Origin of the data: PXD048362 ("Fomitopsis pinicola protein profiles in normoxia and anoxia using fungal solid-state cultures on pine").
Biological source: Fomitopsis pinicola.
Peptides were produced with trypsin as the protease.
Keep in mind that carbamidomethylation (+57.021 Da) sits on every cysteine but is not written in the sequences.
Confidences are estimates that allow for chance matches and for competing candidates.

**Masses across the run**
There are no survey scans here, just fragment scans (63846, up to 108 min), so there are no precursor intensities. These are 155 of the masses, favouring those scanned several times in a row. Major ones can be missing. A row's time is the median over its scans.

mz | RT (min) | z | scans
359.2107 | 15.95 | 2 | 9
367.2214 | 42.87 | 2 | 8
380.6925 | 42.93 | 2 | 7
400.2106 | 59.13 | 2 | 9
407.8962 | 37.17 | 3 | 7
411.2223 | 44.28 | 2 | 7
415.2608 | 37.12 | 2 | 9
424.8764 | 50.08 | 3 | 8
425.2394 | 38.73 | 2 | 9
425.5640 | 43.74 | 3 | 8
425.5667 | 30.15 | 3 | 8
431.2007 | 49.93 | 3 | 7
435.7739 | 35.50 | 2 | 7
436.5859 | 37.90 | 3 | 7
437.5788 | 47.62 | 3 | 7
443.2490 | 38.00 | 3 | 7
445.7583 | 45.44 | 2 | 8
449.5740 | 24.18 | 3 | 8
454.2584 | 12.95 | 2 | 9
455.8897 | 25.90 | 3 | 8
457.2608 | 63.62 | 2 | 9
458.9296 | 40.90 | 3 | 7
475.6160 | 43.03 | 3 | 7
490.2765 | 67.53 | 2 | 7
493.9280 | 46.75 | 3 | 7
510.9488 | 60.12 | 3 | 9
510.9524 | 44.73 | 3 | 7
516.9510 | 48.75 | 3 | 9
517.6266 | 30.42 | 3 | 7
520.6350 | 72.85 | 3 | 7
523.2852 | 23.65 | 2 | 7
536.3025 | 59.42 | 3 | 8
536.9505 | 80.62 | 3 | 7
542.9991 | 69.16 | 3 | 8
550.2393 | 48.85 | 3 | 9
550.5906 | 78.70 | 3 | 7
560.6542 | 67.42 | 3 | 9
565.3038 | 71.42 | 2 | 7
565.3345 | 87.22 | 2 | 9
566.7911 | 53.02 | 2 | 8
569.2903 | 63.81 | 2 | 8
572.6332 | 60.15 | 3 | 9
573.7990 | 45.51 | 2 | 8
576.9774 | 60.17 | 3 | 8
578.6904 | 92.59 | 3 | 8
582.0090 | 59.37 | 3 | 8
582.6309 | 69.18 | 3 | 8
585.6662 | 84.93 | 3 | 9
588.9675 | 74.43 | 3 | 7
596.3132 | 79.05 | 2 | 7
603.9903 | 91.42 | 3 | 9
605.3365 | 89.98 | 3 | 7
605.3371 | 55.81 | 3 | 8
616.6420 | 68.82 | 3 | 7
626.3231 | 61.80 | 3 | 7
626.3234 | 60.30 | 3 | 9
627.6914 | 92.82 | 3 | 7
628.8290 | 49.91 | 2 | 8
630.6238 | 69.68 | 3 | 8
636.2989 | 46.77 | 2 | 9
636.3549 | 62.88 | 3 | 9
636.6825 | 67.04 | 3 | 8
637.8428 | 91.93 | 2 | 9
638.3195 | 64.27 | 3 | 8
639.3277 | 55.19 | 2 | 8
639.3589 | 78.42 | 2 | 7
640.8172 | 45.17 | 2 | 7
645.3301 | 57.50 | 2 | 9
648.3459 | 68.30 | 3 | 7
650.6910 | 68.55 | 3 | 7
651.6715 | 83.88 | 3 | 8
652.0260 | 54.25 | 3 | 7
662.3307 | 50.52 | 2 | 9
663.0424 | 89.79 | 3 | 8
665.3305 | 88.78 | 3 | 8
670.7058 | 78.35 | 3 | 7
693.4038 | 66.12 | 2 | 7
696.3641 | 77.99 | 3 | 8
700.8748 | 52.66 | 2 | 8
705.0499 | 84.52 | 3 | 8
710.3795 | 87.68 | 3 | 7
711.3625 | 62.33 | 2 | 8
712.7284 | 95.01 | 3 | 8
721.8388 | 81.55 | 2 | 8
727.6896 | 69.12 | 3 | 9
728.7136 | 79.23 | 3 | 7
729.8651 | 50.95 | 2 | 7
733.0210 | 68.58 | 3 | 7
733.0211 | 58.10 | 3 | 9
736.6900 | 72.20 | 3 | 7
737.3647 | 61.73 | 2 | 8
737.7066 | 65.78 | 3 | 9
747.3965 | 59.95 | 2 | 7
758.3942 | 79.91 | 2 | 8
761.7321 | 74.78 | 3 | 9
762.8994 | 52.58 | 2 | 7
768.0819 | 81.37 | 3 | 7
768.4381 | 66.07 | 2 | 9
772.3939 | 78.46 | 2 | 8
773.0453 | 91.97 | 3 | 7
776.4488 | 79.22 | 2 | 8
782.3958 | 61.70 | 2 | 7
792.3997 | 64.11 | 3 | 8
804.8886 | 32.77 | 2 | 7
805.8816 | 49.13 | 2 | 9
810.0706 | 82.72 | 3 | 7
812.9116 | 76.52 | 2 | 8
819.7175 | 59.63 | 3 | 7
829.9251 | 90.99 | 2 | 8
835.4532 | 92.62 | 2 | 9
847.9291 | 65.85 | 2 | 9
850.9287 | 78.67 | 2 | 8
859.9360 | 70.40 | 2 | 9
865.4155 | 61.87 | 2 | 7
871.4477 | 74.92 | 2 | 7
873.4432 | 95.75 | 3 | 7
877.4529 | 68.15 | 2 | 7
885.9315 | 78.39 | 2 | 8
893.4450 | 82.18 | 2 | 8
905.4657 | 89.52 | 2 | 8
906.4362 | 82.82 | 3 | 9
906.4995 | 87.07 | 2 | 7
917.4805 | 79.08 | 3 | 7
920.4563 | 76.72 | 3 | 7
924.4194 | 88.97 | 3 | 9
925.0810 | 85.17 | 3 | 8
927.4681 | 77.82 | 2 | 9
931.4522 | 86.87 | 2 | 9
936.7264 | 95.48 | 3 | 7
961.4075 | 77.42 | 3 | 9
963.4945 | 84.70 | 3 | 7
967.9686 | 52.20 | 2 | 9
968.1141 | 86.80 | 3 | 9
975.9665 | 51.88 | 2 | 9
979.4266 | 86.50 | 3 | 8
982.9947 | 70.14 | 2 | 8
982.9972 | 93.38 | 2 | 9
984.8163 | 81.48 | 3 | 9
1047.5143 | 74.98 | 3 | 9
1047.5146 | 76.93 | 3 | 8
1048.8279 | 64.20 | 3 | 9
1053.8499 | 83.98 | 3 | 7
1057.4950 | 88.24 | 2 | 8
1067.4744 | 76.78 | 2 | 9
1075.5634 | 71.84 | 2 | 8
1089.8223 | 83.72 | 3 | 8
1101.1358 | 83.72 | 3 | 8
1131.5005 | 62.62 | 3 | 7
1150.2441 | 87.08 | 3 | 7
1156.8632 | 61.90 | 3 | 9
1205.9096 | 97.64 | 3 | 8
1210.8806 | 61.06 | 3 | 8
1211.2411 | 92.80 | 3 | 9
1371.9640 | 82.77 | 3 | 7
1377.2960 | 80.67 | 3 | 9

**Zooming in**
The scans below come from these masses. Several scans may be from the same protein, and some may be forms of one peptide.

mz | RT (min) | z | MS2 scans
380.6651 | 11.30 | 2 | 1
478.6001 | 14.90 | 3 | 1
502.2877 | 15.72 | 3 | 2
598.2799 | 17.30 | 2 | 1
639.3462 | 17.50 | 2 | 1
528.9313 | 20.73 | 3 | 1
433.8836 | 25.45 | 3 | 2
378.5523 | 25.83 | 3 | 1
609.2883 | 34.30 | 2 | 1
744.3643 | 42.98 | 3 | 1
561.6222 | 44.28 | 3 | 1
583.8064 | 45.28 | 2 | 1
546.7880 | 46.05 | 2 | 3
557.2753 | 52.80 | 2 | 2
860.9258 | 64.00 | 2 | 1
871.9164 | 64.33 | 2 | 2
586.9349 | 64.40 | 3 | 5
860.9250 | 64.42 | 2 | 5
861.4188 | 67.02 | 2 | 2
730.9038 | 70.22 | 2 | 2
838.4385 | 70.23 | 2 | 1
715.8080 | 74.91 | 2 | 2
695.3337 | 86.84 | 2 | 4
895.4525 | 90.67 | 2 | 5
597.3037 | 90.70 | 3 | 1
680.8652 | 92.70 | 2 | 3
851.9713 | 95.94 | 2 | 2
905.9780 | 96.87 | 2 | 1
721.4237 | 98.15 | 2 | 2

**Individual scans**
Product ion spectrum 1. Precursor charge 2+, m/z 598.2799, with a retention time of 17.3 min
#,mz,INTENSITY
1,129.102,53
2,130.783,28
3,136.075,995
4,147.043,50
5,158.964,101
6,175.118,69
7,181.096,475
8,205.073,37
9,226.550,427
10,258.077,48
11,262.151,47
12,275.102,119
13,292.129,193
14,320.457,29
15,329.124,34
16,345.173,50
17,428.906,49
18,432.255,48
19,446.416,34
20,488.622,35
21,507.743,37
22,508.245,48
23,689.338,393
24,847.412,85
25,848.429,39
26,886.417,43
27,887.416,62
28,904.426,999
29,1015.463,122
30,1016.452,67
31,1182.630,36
Peaks accounted for: 175.118 y1, 262.151 y2, 432.255 y4, 689.338 y6, 345.173 y6^2+, 847.412 y8, 904.426 y9, 292.129 b2, 886.417 y9-H2O, 1015.463 y10-NH3, 507.743 y10-H2O^2+, 275.102 b2-NH3, 136.075 imm Y
Ranking: {"YQGGTPCAVSR": 0.99}

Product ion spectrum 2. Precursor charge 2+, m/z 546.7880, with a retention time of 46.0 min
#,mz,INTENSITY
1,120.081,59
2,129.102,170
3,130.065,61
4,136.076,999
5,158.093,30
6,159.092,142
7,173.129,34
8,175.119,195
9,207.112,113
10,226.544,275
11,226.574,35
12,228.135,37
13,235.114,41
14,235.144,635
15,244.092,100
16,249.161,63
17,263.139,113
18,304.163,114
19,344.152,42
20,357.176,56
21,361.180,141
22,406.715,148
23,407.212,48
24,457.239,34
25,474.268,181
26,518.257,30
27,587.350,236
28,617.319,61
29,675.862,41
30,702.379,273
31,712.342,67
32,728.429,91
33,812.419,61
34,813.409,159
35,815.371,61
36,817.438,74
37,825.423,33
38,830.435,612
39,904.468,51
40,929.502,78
Peaks accounted for: 175.119 y1, 304.163 y2, 361.180 y3, 474.268 y4, 587.350 y5, 702.379 y6, 830.435 y7, 929.502 y8, 263.139 b2, 158.093 y1-NH3, 344.152 y3-NH3, 457.239 y4-NH3, 812.419 y7-H2O, 813.409 y7-NH3, 406.715 y7-H2O^2+, 407.212 y7-NH3^2+, 235.144 a2, 228.135 internal-VQ, 244.092 internal-QD, 357.176 internal-QDI, 136.076 imm Y
Ranking: {"YVQDILGER": 0.99}

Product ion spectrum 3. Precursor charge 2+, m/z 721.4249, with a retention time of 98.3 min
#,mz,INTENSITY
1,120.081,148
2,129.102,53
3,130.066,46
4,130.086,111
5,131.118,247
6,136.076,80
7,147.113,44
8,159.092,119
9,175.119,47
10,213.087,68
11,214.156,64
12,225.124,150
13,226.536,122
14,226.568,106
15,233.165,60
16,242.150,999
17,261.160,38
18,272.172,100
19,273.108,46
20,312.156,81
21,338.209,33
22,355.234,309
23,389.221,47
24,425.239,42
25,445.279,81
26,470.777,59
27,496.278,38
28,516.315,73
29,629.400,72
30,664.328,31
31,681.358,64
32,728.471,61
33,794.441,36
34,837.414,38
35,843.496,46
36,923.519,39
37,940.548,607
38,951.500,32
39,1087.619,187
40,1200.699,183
Peaks accounted for: 147.113 y1, 445.279 y4, 516.315 y5, 629.400 y6, 728.471 y7, 843.496 y8, 940.548 y9, 470.777 y9^2+, 1087.619 y10, 1200.699 y11, 242.150 b2, 355.234 b3, 129.102 y1-H2O, 130.086 y1-NH3, 923.519 y9-NH3, 225.124 b2-NH3, 338.209 b3-NH3, 214.156 a2, 213.087 internal-PD, 233.165 internal-LF-CO, 261.160 internal-LF, 312.156 internal-PDV, 389.221 internal-QLF, 425.239 internal-PDVL, 496.278 internal-PDVLA, 120.081 imm F
Ranking: {"LQLFPDVLANALK": 0.99}

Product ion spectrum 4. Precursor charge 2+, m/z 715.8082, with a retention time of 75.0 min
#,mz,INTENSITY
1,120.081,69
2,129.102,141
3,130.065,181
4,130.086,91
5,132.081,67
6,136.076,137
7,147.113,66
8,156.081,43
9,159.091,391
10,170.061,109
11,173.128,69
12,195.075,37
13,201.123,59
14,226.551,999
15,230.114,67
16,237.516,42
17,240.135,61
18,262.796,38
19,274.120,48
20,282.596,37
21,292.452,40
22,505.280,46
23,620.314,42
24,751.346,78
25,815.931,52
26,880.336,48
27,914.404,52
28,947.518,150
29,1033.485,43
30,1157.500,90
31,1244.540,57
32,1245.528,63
Peaks accounted for: 147.113 y1, 505.280 y4, 620.314 y5, 751.346 y6, 914.404 y7, 1157.500 y10, 1244.540 y11, 274.120 b2, 129.102 y1-H2O, 130.086 y1-NH3, 136.076 imm Y, 159.091 imm W
Ranking: {"WSGADYMDNLMK": 0.99}

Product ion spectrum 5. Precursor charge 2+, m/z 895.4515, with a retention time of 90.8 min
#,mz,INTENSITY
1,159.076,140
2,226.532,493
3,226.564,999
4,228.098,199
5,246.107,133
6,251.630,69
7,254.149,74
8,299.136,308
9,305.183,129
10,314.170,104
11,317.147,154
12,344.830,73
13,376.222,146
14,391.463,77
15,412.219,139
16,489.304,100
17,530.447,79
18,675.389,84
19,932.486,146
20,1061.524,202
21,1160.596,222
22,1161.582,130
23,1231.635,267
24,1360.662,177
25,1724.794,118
Peaks accounted for: 305.183 y3, 376.222 y4, 489.304 y5, 675.389 y6, 932.486 y8, 1061.524 y9, 1160.596 y10, 1231.635 y11, 1360.662 y12, 159.076 b2, 246.107 b3, 317.147 b4, 228.098 b3-H2O, 299.136 b4-H2O, 412.219 b5-H2O, 314.170 internal-ALE
Ranking: {"TGSALEAVEEQWLASAK": 0.99}

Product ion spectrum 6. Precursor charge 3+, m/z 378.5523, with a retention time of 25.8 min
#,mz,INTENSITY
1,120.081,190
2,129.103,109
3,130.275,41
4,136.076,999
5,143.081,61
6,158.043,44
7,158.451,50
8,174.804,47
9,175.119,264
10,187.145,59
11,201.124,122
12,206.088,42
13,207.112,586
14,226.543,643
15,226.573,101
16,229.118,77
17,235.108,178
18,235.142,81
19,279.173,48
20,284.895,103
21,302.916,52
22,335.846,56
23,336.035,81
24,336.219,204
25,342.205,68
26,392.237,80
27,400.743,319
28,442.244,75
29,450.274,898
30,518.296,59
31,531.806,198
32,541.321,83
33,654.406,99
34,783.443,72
Peaks accounted for: 175.119 y1, 336.219 y5^2+, 400.743 y6^2+, 450.274 y7^2+, 531.806 y8^2+, 235.108 b2, 541.321 y4-NH3, 654.406 y5-NH3, 783.443 y6-NH3, 207.112 a2, 201.124 internal-VE-CO, 229.118 internal-VE, 342.205 internal-VEL, 136.076 imm Y
Ranking: {"AYVELVQRR": 0.99}

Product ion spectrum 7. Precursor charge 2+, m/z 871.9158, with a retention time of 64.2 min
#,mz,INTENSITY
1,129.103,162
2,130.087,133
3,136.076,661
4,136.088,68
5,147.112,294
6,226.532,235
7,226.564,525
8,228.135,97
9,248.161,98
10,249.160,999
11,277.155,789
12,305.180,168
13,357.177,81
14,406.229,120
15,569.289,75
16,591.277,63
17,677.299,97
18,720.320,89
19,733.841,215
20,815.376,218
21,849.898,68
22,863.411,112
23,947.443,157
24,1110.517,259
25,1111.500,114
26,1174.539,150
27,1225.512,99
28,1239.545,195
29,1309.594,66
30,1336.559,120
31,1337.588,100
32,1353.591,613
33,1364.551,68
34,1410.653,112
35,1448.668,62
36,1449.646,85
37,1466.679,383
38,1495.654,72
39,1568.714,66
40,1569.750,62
Peaks accounted for: 147.112 y1, 248.161 y2, 305.180 y3, 406.229 y4, 569.289 y5, 720.320 y6, 947.443 y8, 1110.517 y9, 1239.545 y10, 1353.591 y11, 677.299 y11^2+, 1466.679 y12, 733.841 y12^2+, 815.376 y13^2+, 277.155 b2, 1174.539 b9, 1337.588 b10, 1495.654 b12, 129.103 y1-H2O, 130.087 y1-NH3, 1336.559 y11-NH3, 1448.668 y12-H2O, 1449.646 y12-NH3, 249.160 a2, 863.411 precursor-NH3^2+, 228.135 internal-IN, 357.177 internal-INE, 136.076 imm Y
Ranking: {"LYINEYNIEYTGTK + a sodium ion in place of a proton (+21.982 Da) (site open)": 0.90}

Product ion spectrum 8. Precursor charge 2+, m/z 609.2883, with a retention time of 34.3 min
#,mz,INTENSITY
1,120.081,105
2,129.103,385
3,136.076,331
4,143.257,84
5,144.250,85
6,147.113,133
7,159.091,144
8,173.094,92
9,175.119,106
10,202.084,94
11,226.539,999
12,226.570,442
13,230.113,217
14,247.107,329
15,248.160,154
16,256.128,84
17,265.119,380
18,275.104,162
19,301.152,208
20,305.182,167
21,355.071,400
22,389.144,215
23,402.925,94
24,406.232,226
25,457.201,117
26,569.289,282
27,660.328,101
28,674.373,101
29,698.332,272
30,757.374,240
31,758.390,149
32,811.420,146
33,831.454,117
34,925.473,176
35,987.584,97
Against scan 7, this peptide measures about 525.25 Da lighter. Recurring here: scan 7's y1, y2, y3, y4 and y5.
Peaks accounted for: 147.113 y1, 248.160 y2, 305.182 y3, 406.232 y4, 569.289 y5, 698.332 y6, 811.420 y7, 925.473 y8, 129.103 y1-H2O, 275.104 b2-H2O, 389.144 b3-H2O, 265.119 a2, 136.076 imm Y
Ranking: {"EYNIEYTGTK": 0.99}

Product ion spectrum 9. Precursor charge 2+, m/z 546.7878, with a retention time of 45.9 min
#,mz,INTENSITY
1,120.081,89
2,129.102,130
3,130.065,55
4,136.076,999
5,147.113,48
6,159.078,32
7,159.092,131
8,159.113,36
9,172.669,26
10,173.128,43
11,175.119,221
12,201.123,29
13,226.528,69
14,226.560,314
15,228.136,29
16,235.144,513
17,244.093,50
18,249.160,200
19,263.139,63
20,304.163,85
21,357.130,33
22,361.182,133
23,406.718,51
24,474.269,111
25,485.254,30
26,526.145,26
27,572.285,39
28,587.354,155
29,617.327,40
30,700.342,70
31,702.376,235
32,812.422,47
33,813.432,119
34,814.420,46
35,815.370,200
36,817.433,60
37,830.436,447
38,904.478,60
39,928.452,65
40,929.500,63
Same precursor as scan 2 and at about the same time. Recurring here: scan 2's y1, y2, y3, y4, y5, y6, y7 and y8.
Peaks accounted for: 175.119 y1, 304.163 y2, 361.182 y3, 474.269 y4, 587.354 y5, 702.376 y6, 830.436 y7, 929.500 y8, 263.139 b2, 812.422 y7-H2O, 406.718 y7-H2O^2+, 235.144 a2, 228.136 internal-VQ, 244.093 internal-QD, 136.076 imm Y
Ranking: {"YVQDILGER": 0.99}
Further peaks fit a co-eluting peptide: YLDQSFYR, 2+, precursor 546.26. Ions: 485.254 y3, 572.285 y4, 700.342 y5, 815.370 y6, 928.452 y7

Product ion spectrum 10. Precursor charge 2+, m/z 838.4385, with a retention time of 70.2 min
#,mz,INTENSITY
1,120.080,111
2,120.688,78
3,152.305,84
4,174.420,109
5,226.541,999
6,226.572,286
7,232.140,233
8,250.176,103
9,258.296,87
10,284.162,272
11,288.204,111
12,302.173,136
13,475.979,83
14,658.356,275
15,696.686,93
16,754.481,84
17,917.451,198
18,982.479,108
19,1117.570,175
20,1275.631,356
Peaks accounted for: 232.140 y2, 658.356 y6, 917.451 y8, 1117.570 y10, 1275.631 y12, 302.173 b3, 284.162 b3-H2O
Ranking: {"TSLVGTSICVPITDGR": 0.90}

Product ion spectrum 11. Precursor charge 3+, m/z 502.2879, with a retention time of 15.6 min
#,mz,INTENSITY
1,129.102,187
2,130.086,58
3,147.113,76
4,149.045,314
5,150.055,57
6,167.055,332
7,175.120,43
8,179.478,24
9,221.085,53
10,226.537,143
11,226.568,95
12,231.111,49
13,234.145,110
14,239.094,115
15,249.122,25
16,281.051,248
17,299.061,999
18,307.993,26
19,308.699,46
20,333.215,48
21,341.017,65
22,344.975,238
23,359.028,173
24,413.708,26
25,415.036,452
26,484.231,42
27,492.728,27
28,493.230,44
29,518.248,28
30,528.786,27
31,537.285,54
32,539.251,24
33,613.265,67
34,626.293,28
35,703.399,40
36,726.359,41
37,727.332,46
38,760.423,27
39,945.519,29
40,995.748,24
Peaks accounted for: 147.113 y1, 234.145 y2, 333.215 y3, 760.423 y7, 703.399 y12^2+, 945.519 b8, 129.102 y1-H2O, 130.086 y1-NH3, 528.786 b9-NH3^2+
Ranking: {"VKRPYTAEQVVSK": 0.90}

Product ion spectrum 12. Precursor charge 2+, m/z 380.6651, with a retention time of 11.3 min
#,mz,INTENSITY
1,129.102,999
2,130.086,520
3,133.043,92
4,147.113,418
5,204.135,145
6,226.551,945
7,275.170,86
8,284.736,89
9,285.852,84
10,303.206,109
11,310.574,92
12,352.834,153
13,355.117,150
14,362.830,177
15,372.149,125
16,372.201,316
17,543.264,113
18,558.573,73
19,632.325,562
Peaks accounted for: 147.113 y1, 204.135 y2, 275.170 y3, 543.264 y5, 355.117 b3, 129.102 y1-H2O, 130.086 y1-NH3, 133.043 a1, 372.149 precursor-NH3^2+
Ranking: {"CGHMAGK": 0.99}

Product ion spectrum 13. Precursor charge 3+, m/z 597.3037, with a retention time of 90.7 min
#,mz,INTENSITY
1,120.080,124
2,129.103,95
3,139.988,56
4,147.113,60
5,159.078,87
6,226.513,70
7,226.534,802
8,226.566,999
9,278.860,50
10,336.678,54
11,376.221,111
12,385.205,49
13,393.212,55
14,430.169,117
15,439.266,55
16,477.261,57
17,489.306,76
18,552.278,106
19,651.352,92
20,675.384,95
The same neutral mass as scan 5, in a different charge state and at about the same time. Shared peaks include scan 5's b2, y4, y5 and y6.
Peaks accounted for: 147.113 y1, 376.221 y4, 489.306 y5, 675.384 y6, 159.078 b2, 129.103 y1-H2O
Ranking: {"TGSALEAVEEQWLASAK": 0.90}

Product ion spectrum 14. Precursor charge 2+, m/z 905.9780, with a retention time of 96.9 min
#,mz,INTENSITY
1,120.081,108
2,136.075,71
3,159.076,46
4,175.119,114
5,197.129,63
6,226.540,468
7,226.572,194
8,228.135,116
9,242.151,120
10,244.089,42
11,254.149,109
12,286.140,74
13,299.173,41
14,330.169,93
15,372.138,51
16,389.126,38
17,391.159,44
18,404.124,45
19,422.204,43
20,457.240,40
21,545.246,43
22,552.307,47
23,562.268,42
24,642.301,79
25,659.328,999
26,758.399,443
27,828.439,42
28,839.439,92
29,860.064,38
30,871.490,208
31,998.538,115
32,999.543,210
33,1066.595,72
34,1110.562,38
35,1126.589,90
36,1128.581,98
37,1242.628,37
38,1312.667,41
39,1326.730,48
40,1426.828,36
Peaks accounted for: 175.119 y1, 998.538 y8, 1126.589 y9, 1312.667 y10, 228.135 b2, 1128.581 b10-H2O, 120.081 imm F, 136.075 imm Y
Ranking: {"LNLGTWQGIYLTEFR": 0.90}

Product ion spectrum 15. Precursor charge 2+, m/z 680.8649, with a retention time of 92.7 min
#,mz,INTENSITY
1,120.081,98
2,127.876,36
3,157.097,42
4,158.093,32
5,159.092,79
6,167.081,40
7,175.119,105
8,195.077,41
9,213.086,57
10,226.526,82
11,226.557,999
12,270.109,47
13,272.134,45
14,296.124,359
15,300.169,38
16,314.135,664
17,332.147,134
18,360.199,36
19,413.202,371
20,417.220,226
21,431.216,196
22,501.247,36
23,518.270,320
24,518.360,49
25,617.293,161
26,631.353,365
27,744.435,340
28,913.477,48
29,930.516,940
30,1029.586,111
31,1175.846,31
Peaks accounted for: 175.119 y1, 360.199 y3, 417.220 y4, 518.270 y5, 631.353 y6, 744.435 y7, 930.516 y8, 1029.586 y9, 332.147 b3, 431.216 b4, 617.293 b5, 158.093 y1-NH3, 272.134 y2-NH3, 501.247 y5-NH3, 213.086 b2-H2O, 314.135 b3-H2O, 413.202 b4-H2O, 300.169 internal-WL, 159.092 imm W
Ranking: {"[+42.0106]-STTVWLITGANR": 0.99}

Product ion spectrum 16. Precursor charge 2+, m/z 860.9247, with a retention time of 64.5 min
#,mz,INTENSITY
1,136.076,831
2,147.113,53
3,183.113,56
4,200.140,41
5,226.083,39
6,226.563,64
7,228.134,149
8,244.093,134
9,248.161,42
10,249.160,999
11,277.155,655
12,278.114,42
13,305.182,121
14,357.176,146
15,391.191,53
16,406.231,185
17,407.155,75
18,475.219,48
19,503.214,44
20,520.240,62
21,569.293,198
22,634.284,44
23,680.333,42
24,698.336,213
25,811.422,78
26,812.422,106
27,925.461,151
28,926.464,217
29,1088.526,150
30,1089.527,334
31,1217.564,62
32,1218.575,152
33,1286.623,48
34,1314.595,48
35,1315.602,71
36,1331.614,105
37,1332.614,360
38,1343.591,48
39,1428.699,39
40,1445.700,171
Compared with scan 7, this peptide measures about 21.98 Da lighter. The peaks in common include that scan's b2, y1, y2, y3, y4 and y5. Shifted by that mass: scan 7's y6 to 698.336, y8 to 925.461, y9 to 1088.526, y10 to 1217.564, y11 to 1331.614.
Peaks accounted for: 147.113 y1, 248.161 y2, 305.182 y3, 406.231 y4, 569.293 y5, 698.336 y6, 811.422 y7, 925.461 y8, 1088.526 y9, 1217.564 y10, 1331.614 y11, 277.155 b2, 1314.595 y11-NH3, 249.160 a2, 200.140 internal-IN-CO, 226.083 internal-NE-H2O, 228.134 internal-IN, 244.093 internal-NE, 278.114 internal-YN, 357.176 internal-INE, 407.155 internal-NEY, 520.240 internal-YINE, 136.076 imm Y, 1315.602 y11-NH3 iso1
Ranking: {"LYINEYNIEYTGTK": 0.99}

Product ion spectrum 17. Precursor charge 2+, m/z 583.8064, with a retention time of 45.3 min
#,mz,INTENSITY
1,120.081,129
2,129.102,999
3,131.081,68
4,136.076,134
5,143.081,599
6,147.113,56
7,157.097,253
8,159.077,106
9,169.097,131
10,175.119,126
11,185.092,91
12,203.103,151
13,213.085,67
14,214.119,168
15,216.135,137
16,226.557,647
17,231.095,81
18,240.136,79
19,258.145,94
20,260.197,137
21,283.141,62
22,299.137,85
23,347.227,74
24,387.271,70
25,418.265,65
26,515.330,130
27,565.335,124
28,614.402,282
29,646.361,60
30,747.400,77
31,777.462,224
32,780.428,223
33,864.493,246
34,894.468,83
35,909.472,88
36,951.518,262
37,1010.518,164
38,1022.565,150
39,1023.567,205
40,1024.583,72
Peaks accounted for: 260.197 y2, 347.227 y3, 418.265 y4, 565.335 y5, 780.428 y7, 909.472 y8, 1010.518 y9, 157.097 b2, 258.145 b3, 240.136 b3-H2O, 129.102 a2, 120.081 imm F
Ranking: {"GVTESQFASKL": 0.99}
Further peaks fit a co-eluting peptide: AAASSYVQLVR, 2+, precursor 582.82. Ions: 143.081 b2, 175.119 y1, 214.119 b3, 387.271 y3, 515.330 y4, 614.402 y5, 777.462 y6, 864.493 y7, 1022.565 y9

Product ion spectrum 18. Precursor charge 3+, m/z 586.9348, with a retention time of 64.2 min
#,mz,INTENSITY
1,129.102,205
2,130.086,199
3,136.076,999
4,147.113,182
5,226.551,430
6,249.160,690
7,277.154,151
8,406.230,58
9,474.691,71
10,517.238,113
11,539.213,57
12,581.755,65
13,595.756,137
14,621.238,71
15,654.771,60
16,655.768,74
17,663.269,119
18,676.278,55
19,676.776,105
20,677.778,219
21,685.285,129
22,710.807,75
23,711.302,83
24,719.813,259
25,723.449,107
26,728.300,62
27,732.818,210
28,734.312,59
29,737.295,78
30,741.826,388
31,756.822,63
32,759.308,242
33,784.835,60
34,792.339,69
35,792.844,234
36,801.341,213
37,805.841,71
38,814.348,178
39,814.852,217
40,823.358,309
Peaks accounted for: 147.113 y1, 406.230 y4, 685.285 y11^2+, 741.826 y12^2+, 823.358 y13^2+, 277.154 b2, 129.102 y1-H2O, 130.086 y1-NH3, 676.278 y11-H2O^2+, 676.776 y11-NH3^2+, 732.818 y12-H2O^2+, 814.348 y13-H2O^2+, 249.160 a2, 136.076 imm Y, 814.852 y13-H2O^2+ iso1
Ranking: {"LYINEYNIEYTGTK with a calcium ion in place of two protons (+37.947 Da); the site is not settled": 0.40}

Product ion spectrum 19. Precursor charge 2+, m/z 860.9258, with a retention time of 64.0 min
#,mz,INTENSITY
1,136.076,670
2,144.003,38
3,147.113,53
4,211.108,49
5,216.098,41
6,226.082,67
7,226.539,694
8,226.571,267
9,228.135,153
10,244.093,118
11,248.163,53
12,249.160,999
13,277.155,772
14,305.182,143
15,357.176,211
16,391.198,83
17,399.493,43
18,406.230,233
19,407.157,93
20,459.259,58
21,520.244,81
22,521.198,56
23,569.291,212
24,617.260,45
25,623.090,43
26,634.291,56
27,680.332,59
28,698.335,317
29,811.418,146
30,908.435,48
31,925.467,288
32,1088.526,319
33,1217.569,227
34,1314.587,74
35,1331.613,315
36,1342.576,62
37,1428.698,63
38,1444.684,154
Same precursor as scan 16 and at about the same time. Recurring here: scan 16's y4, y5, y6, y7, y8, y9, y10 and y11.
Peaks accounted for: 147.113 y1, 248.163 y2, 305.182 y3, 406.230 y4, 569.291 y5, 698.335 y6, 811.418 y7, 925.467 y8, 1088.526 y9, 1217.569 y10, 1331.613 y11, 1444.684 y12, 277.155 b2, 680.332 y6-H2O, 908.435 y8-NH3, 1314.587 y11-NH3, 249.160 a2, 216.098 internal-NE-CO, 226.082 internal-NE-H2O, 228.135 internal-IN, 244.093 internal-NE, 357.176 internal-INE, 391.198 internal-YIN, 407.157 internal-NEY, 520.244 internal-YINE, 521.198 internal-NEYN, 136.076 imm Y
Ranking: {"LYINEYNIEYTGTK": 0.99}

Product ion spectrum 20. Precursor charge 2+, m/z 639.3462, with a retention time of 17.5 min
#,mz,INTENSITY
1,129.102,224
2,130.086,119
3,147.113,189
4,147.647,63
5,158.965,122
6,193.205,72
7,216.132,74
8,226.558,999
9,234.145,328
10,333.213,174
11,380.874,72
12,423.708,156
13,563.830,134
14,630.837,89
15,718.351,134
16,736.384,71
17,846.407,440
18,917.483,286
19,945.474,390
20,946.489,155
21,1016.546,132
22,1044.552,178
Against scan 11, this peptide measures about 227.16 Da lighter. The peaks in common include that scan's y1, y2 and y3. Shifted by that mass: scan 11's b8 to 718.351 (b6 here).
Peaks accounted for: 147.113 y1, 234.145 y2, 333.213 y3, 718.351 b6, 846.407 b7, 423.708 b7^2+, 945.474 b8, 1044.552 b9, 129.102 y1-H2O, 130.086 y1-NH3, 216.132 y2-H2O, 917.483 a8, 1016.546 a9, 630.837 precursor-NH3^2+
Ranking: {"RPYTAEQVVSK": 0.99}

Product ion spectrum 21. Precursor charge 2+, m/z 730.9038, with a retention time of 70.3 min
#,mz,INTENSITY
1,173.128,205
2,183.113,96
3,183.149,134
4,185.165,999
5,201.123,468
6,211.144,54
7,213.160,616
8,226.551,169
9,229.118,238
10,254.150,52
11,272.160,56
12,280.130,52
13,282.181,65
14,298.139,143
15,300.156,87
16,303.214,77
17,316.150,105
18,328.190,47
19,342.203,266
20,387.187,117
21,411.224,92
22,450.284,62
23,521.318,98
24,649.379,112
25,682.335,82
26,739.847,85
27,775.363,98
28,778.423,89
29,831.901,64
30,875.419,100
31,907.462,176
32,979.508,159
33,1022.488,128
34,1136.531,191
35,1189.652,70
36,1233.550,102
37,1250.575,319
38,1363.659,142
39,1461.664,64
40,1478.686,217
Peaks accounted for: 979.508 y9, 1189.652 y11, 272.160 b3, 201.123 y2-NH3, 254.150 b3-H2O
Ranking: {"GTLPISYPSDVLAK": 0.60}
Further peaks fit a co-eluting peptide: IVEVSLADLNNDEEQAFRK, 3+, precursor 730.71. Ions: 213.160 b2, 303.214 y2, 342.203 b3, 450.284 y3, 521.318 y4, 649.379 y5, 778.423 y6, 907.462 y7, 1022.488 y8, 1136.531 y9, 1250.575 y10, 1363.659 y11, 1478.686 y12

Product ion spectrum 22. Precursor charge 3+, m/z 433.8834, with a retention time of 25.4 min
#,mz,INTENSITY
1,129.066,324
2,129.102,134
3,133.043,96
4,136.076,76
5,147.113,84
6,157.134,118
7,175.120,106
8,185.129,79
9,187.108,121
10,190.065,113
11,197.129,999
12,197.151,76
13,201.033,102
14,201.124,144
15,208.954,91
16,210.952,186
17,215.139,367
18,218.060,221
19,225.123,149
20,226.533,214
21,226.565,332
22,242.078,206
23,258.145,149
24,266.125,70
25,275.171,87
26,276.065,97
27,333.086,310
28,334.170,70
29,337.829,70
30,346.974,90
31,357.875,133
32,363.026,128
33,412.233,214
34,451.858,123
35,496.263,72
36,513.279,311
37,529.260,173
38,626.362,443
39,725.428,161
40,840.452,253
Peaks accounted for: 147.113 y1, 275.171 y2, 412.233 y3, 513.279 y4, 626.362 y5, 725.428 y6, 840.452 y7, 334.170 y8^3+, 529.260 y9^2+, 129.102 y1-H2O, 258.145 y2-NH3, 225.123 b2-H2O, 215.139 a2, 333.086 internal-GCD, 133.043 imm C(cam)
Ranking: {"EIGCDVLTHQK": 0.75, "ELGCDVLTHQK": 0.25}

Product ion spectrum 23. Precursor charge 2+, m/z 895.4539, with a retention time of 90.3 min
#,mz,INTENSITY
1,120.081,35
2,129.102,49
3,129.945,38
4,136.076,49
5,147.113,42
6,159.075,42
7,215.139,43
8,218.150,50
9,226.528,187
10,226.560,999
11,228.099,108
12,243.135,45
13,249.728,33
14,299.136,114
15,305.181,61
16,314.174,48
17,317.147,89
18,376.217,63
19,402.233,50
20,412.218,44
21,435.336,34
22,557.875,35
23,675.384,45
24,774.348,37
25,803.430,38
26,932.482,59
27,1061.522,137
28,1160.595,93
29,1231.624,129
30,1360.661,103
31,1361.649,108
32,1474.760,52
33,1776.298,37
Same neutral mass as scan 13, in a different charge state and at about the same time. Shared peaks include scan 13's b2, y1, y4 and y6.
Peaks accounted for: 147.113 y1, 218.150 y2, 305.181 y3, 376.217 y4, 675.384 y6, 803.430 y7, 932.482 y8, 1061.522 y9, 1160.595 y10, 1231.624 y11, 1360.661 y12, 159.075 b2, 317.147 b4, 129.102 y1-H2O, 228.099 b3-H2O, 299.136 b4-H2O, 412.218 b5-H2O
Ranking: {"TGSALEAVEEQWLASAK": 0.99}

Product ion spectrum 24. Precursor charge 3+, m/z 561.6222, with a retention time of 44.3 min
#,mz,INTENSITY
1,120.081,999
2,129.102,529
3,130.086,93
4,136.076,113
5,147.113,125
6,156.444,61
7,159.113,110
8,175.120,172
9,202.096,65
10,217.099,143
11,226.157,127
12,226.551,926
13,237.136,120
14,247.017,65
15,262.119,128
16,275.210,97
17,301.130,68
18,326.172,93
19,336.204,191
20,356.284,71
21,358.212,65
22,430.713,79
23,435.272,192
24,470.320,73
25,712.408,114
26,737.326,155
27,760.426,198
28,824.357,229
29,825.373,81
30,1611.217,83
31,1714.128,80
Peaks accounted for: 175.120 y1, 737.326 y6, 824.357 y7, 237.136 b2, 336.204 b3, 435.272 b4, 326.172 internal-PLD
Ranking: {"VHVVPLDVSSEQSMR": 0.99}

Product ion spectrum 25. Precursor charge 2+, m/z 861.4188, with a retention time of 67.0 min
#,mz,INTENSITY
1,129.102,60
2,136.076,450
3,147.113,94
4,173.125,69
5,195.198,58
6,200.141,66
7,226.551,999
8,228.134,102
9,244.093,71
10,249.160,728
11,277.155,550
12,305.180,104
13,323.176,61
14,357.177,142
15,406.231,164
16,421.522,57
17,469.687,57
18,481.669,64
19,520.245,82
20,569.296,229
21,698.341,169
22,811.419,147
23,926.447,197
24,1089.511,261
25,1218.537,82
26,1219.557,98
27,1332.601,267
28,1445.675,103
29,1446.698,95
Relative to scan 19, the neutral mass is about 0.99 Da heavier. Recurring here: scan 19's b2, y1, y3, y4, y5, y6 and y7. Shifted by that mass: that scan's y8 to 926.447, y9 to 1089.511, y10 to 1218.537, y11 to 1332.601, y12 to 1445.675.
Peaks accounted for: 147.113 y1, 305.180 y3, 406.231 y4, 569.296 y5, 698.341 y6, 811.419 y7, 926.447 y8, 1089.511 y9, 1218.537 y10, 1332.601 y11, 1445.675 y12, 277.155 b2, 129.102 y1-H2O, 249.160 a2, 200.141 internal-IN-CO, 228.134 internal-IN, 244.093 internal-NE, 357.177 internal-INE, 136.076 imm Y
Ranking: {"LYINEYN[+0.9840]IEYTGTK": 0.99}

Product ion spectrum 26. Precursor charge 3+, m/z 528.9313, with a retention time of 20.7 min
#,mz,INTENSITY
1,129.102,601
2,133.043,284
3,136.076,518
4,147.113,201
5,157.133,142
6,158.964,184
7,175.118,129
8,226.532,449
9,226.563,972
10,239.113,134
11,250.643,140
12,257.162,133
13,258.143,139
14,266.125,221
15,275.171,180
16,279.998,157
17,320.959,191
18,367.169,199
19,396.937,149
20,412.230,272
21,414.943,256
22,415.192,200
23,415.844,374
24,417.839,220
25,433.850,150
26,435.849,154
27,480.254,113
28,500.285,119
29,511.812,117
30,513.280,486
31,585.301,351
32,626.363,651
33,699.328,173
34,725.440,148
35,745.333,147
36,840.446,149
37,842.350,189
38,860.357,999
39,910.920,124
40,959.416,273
Peaks accounted for: 147.113 y1, 275.171 y2, 412.230 y3, 513.280 y4, 626.363 y5, 725.440 y6, 840.446 y7, 415.192 b3, 585.301 b5, 745.333 b6, 860.357 b7, 959.416 b8, 129.102 y1-H2O, 257.162 y2-H2O, 258.143 y2-NH3, 842.350 b7-H2O, 239.113 internal-TH, 266.125 internal-HQ, 480.254 internal-LTHQ, 133.043 imm C(cam)
Ranking: {"EREIGCDVLTHQK": 0.99}

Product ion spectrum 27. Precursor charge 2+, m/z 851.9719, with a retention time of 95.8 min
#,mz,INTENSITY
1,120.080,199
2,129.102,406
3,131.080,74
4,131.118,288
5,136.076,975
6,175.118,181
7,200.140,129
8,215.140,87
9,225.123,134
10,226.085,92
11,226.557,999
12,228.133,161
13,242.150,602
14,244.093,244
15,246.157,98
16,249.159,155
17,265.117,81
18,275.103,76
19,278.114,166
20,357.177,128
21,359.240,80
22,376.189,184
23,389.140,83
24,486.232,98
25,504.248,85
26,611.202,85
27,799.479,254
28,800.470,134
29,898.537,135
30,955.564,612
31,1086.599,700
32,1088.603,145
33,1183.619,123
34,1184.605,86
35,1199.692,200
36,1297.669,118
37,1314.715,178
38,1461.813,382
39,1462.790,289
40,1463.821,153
Peaks accounted for: 175.118 y1, 246.157 y2, 359.240 y3, 799.479 y7, 898.537 y8, 955.564 y9, 1086.599 y10, 1199.692 y11, 1314.715 y12, 1461.813 y13, 242.150 b2, 504.248 b4, 1297.669 y12-NH3, 225.123 b2-NH3, 486.232 b4-H2O, 200.140 internal-NL-CO, 228.133 internal-NL, 376.189 internal-FDI, 120.080 imm F
Ranking: {"LQFDIMGVNNLVIAR": 0.99}

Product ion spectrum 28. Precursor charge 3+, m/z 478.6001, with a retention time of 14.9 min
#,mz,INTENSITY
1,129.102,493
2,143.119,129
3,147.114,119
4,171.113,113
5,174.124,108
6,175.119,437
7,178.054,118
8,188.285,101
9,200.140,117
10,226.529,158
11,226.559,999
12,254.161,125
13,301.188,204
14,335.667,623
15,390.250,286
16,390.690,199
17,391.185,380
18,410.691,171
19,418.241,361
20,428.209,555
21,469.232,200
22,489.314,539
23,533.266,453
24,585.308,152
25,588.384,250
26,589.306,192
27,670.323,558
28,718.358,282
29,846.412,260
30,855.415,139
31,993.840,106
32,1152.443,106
Compared with scan 20, this peptide measures about 156.10 Da heavier. Recurring here: scan 20's b6 and b7. Shifted by that mass: scan 20's y2 to 390.250 (y3 here), y3 to 489.314 (y4 here).
Peaks accounted for: 175.119 y1, 390.250 y3, 489.314 y4, 588.384 y5, 254.161 b2, 589.306 b5, 718.358 b6, 846.412 b7
Ranking: {"RPYTAEQVVSKR": 0.99}

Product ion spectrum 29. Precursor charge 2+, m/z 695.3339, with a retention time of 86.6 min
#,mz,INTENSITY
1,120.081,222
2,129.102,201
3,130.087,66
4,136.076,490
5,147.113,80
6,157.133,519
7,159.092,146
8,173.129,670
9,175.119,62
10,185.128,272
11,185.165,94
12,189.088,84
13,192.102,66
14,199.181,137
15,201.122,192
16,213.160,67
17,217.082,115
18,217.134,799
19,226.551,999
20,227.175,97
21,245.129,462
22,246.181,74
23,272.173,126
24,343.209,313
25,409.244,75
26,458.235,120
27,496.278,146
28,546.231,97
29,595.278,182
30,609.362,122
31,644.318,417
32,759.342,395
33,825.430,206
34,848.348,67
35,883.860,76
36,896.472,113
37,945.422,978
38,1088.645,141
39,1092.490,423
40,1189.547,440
Peaks accounted for: 175.119 y1, 272.173 y2, 343.209 y3, 458.235 y4, 644.318 y5, 759.342 y6, 945.422 y7, 1092.490 y8, 1189.547 y9, 595.278 y9^2+, 201.122 b2, 173.129 a2, 217.134 internal-PF-CO, 245.129 internal-PF, 546.231 internal-PFWD, 120.081 imm F, 159.092 imm W
Ranking: {"TVPFWDWDAPR": 0.99}

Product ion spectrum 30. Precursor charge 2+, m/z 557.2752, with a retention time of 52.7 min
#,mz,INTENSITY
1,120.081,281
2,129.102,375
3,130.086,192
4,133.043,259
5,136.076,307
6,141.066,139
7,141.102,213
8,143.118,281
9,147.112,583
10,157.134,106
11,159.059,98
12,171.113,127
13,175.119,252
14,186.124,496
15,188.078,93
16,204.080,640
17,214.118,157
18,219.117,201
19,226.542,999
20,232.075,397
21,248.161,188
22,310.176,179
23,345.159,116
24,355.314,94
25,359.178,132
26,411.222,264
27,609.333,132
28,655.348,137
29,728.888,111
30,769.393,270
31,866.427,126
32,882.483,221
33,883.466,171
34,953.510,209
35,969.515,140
Peaks accounted for: 147.112 y1, 310.176 y2, 411.222 y3, 655.348 y5, 769.393 y6, 882.483 y7, 953.510 y8, 232.075 b2, 345.159 b3, 129.102 y1-H2O, 130.086 y1-NH3, 133.043 a1, 204.080 a2, 359.178 internal-LNM, 136.076 imm Y
Ranking: {"CALNMLTYK": 0.99}

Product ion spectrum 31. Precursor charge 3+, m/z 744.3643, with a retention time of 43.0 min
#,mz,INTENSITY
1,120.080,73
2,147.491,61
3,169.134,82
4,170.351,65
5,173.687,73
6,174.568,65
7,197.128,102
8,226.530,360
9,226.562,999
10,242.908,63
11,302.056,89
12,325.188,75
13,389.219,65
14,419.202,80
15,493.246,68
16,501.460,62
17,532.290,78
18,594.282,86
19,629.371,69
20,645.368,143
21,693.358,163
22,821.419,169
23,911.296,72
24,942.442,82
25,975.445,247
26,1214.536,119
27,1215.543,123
Peaks accounted for: 493.246 y4, 594.282 y5, 693.358 y6, 821.419 y7, 1214.536 b12, 1215.543 b12 iso1
Ranking: {"NGTPSHTYGALDPVQVTQM[+15.9949]AK": 0.90}

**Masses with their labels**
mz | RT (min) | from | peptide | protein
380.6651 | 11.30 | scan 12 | CGHMAGK | Isocitrate lyase (S8E0X9)
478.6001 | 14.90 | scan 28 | RPYTAEQVVSKR | Isocitrate lyase (S8E0X9)
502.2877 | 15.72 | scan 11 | VKRPYTAEQVVSK | Isocitrate lyase (S8E0X9)
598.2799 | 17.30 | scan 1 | YQGGTPCAVSR | Isocitrate lyase (S8E0X9)
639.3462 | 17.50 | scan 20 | RPYTAEQVVSK | Isocitrate lyase (S8E0X9)
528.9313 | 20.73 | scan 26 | EREIGCDVLTHQK | Isocitrate lyase (S8E0X9)
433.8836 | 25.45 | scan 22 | EIGCDVLTHQK (I or L uncertain) | Isocitrate lyase (S8E0X9)
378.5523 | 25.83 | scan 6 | AYVELVQRR | Isocitrate lyase (S8E0X9)
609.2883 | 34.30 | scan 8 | EYNIEYTGTK | Beta-xylanase (A0A165PK06)
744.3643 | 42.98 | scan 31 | NGTPSHTYGALDPVQVTQM[+15.9949]AK | Isocitrate lyase (S8E0X9)
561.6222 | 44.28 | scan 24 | VHVVPLDVSSEQSMR | NAD-binding protein (S8FC83)
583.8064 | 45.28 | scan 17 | GVTESQFASKL | Isocitrate lyase (S8E0X9)
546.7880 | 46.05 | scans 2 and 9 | YVQDILGER | NAD-binding protein (S8FC83)
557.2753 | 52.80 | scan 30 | CALNMLTYK | NAD-binding protein (S8FC83)
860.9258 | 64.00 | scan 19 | LYINEYNIEYTGTK | Beta-xylanase (A0A165PK06)
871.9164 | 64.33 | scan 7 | LYINEYNIEYTGTK, carrying a sodium ion in place of a proton (+21.982 Da) at an undetermined site | Beta-xylanase (A0A165PK06)
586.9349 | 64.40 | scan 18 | LYINEYNIEYTGTK, carrying a calcium ion in place of two protons (+37.947 Da) at an undetermined site (only a guess) | Beta-xylanase (A0A165PK06), if the peptide is right
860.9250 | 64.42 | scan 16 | LYINEYNIEYTGTK | Beta-xylanase (A0A165PK06)
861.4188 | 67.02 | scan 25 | LYINEYN[+0.9840]IEYTGTK | Beta-xylanase (A0A165PK06)
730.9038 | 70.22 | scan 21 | GTLPISYPSDVLAK (uncertain) | Isocitrate lyase (S8E0X9), if the peptide is right
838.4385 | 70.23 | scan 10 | TSLVGTSICVPITDGR | Uncharacterized protein (A0A165T0R2)
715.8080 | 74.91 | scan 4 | WSGADYMDNLMK | Isocitrate lyase (S8E0X9)
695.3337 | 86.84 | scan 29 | TVPFWDWDAPR | Isocitrate lyase (S8E0X9)
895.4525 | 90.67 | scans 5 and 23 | TGSALEAVEEQWLASAK | Isocitrate lyase (S8E0X9)
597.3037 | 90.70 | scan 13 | TGSALEAVEEQWLASAK | Isocitrate lyase (S8E0X9)
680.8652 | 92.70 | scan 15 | [+42.0106]-STTVWLITGANR | NAD-binding protein (S8FC83)
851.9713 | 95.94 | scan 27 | LQFDIMGVNNLVIAR | Isocitrate lyase (S8E0X9)
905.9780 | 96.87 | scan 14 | LNLGTWQGIYLTEFR | Uncharacterized protein (A0A165T0R2)
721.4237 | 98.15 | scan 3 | LQLFPDVLANALK | Isocitrate lyase (S8E0X9)

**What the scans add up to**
- Scans 1, 3, 4, 5, 6, 11, 12, 13, 17, 20, 22, 23, 26, 27, 28, 29 and 31: 15 peptides of Isocitrate lyase (FOMPIDRAFT_1024615, S8E0X9, Fomitopsis schrenkii). These scans cover residues 27-40, 66-86, 203-209, 226-240, 285-314, 351-361, 369-379, 481-514 and 529-539 of its 539 residues. Scan 21 may belong here too.
- Scans 2, 9, 15, 24 and 30: 4 peptides of NAD-binding protein (FOMPIDRAFT_61833, S8FC83, Fomitopsis schrenkii). These scans cover residues 2-13, 56-70, 75-83 and 165-173 of its 236 residues.
- Scans 7, 8, 16, 19 and 25: 2 peptides of Beta-xylanase (DAEQUDRAFT_728114, A0A165PK06, Daedalea quercina). These scans cover residues 207-220 of its 354 residues. Scan 18 may belong here too.
- Scans 10 and 14: 2 peptides of Uncharacterized protein (DAEQUDRAFT_808750, A0A165T0R2, Daedalea quercina). These scans cover residues 94-124 of its 138 residues.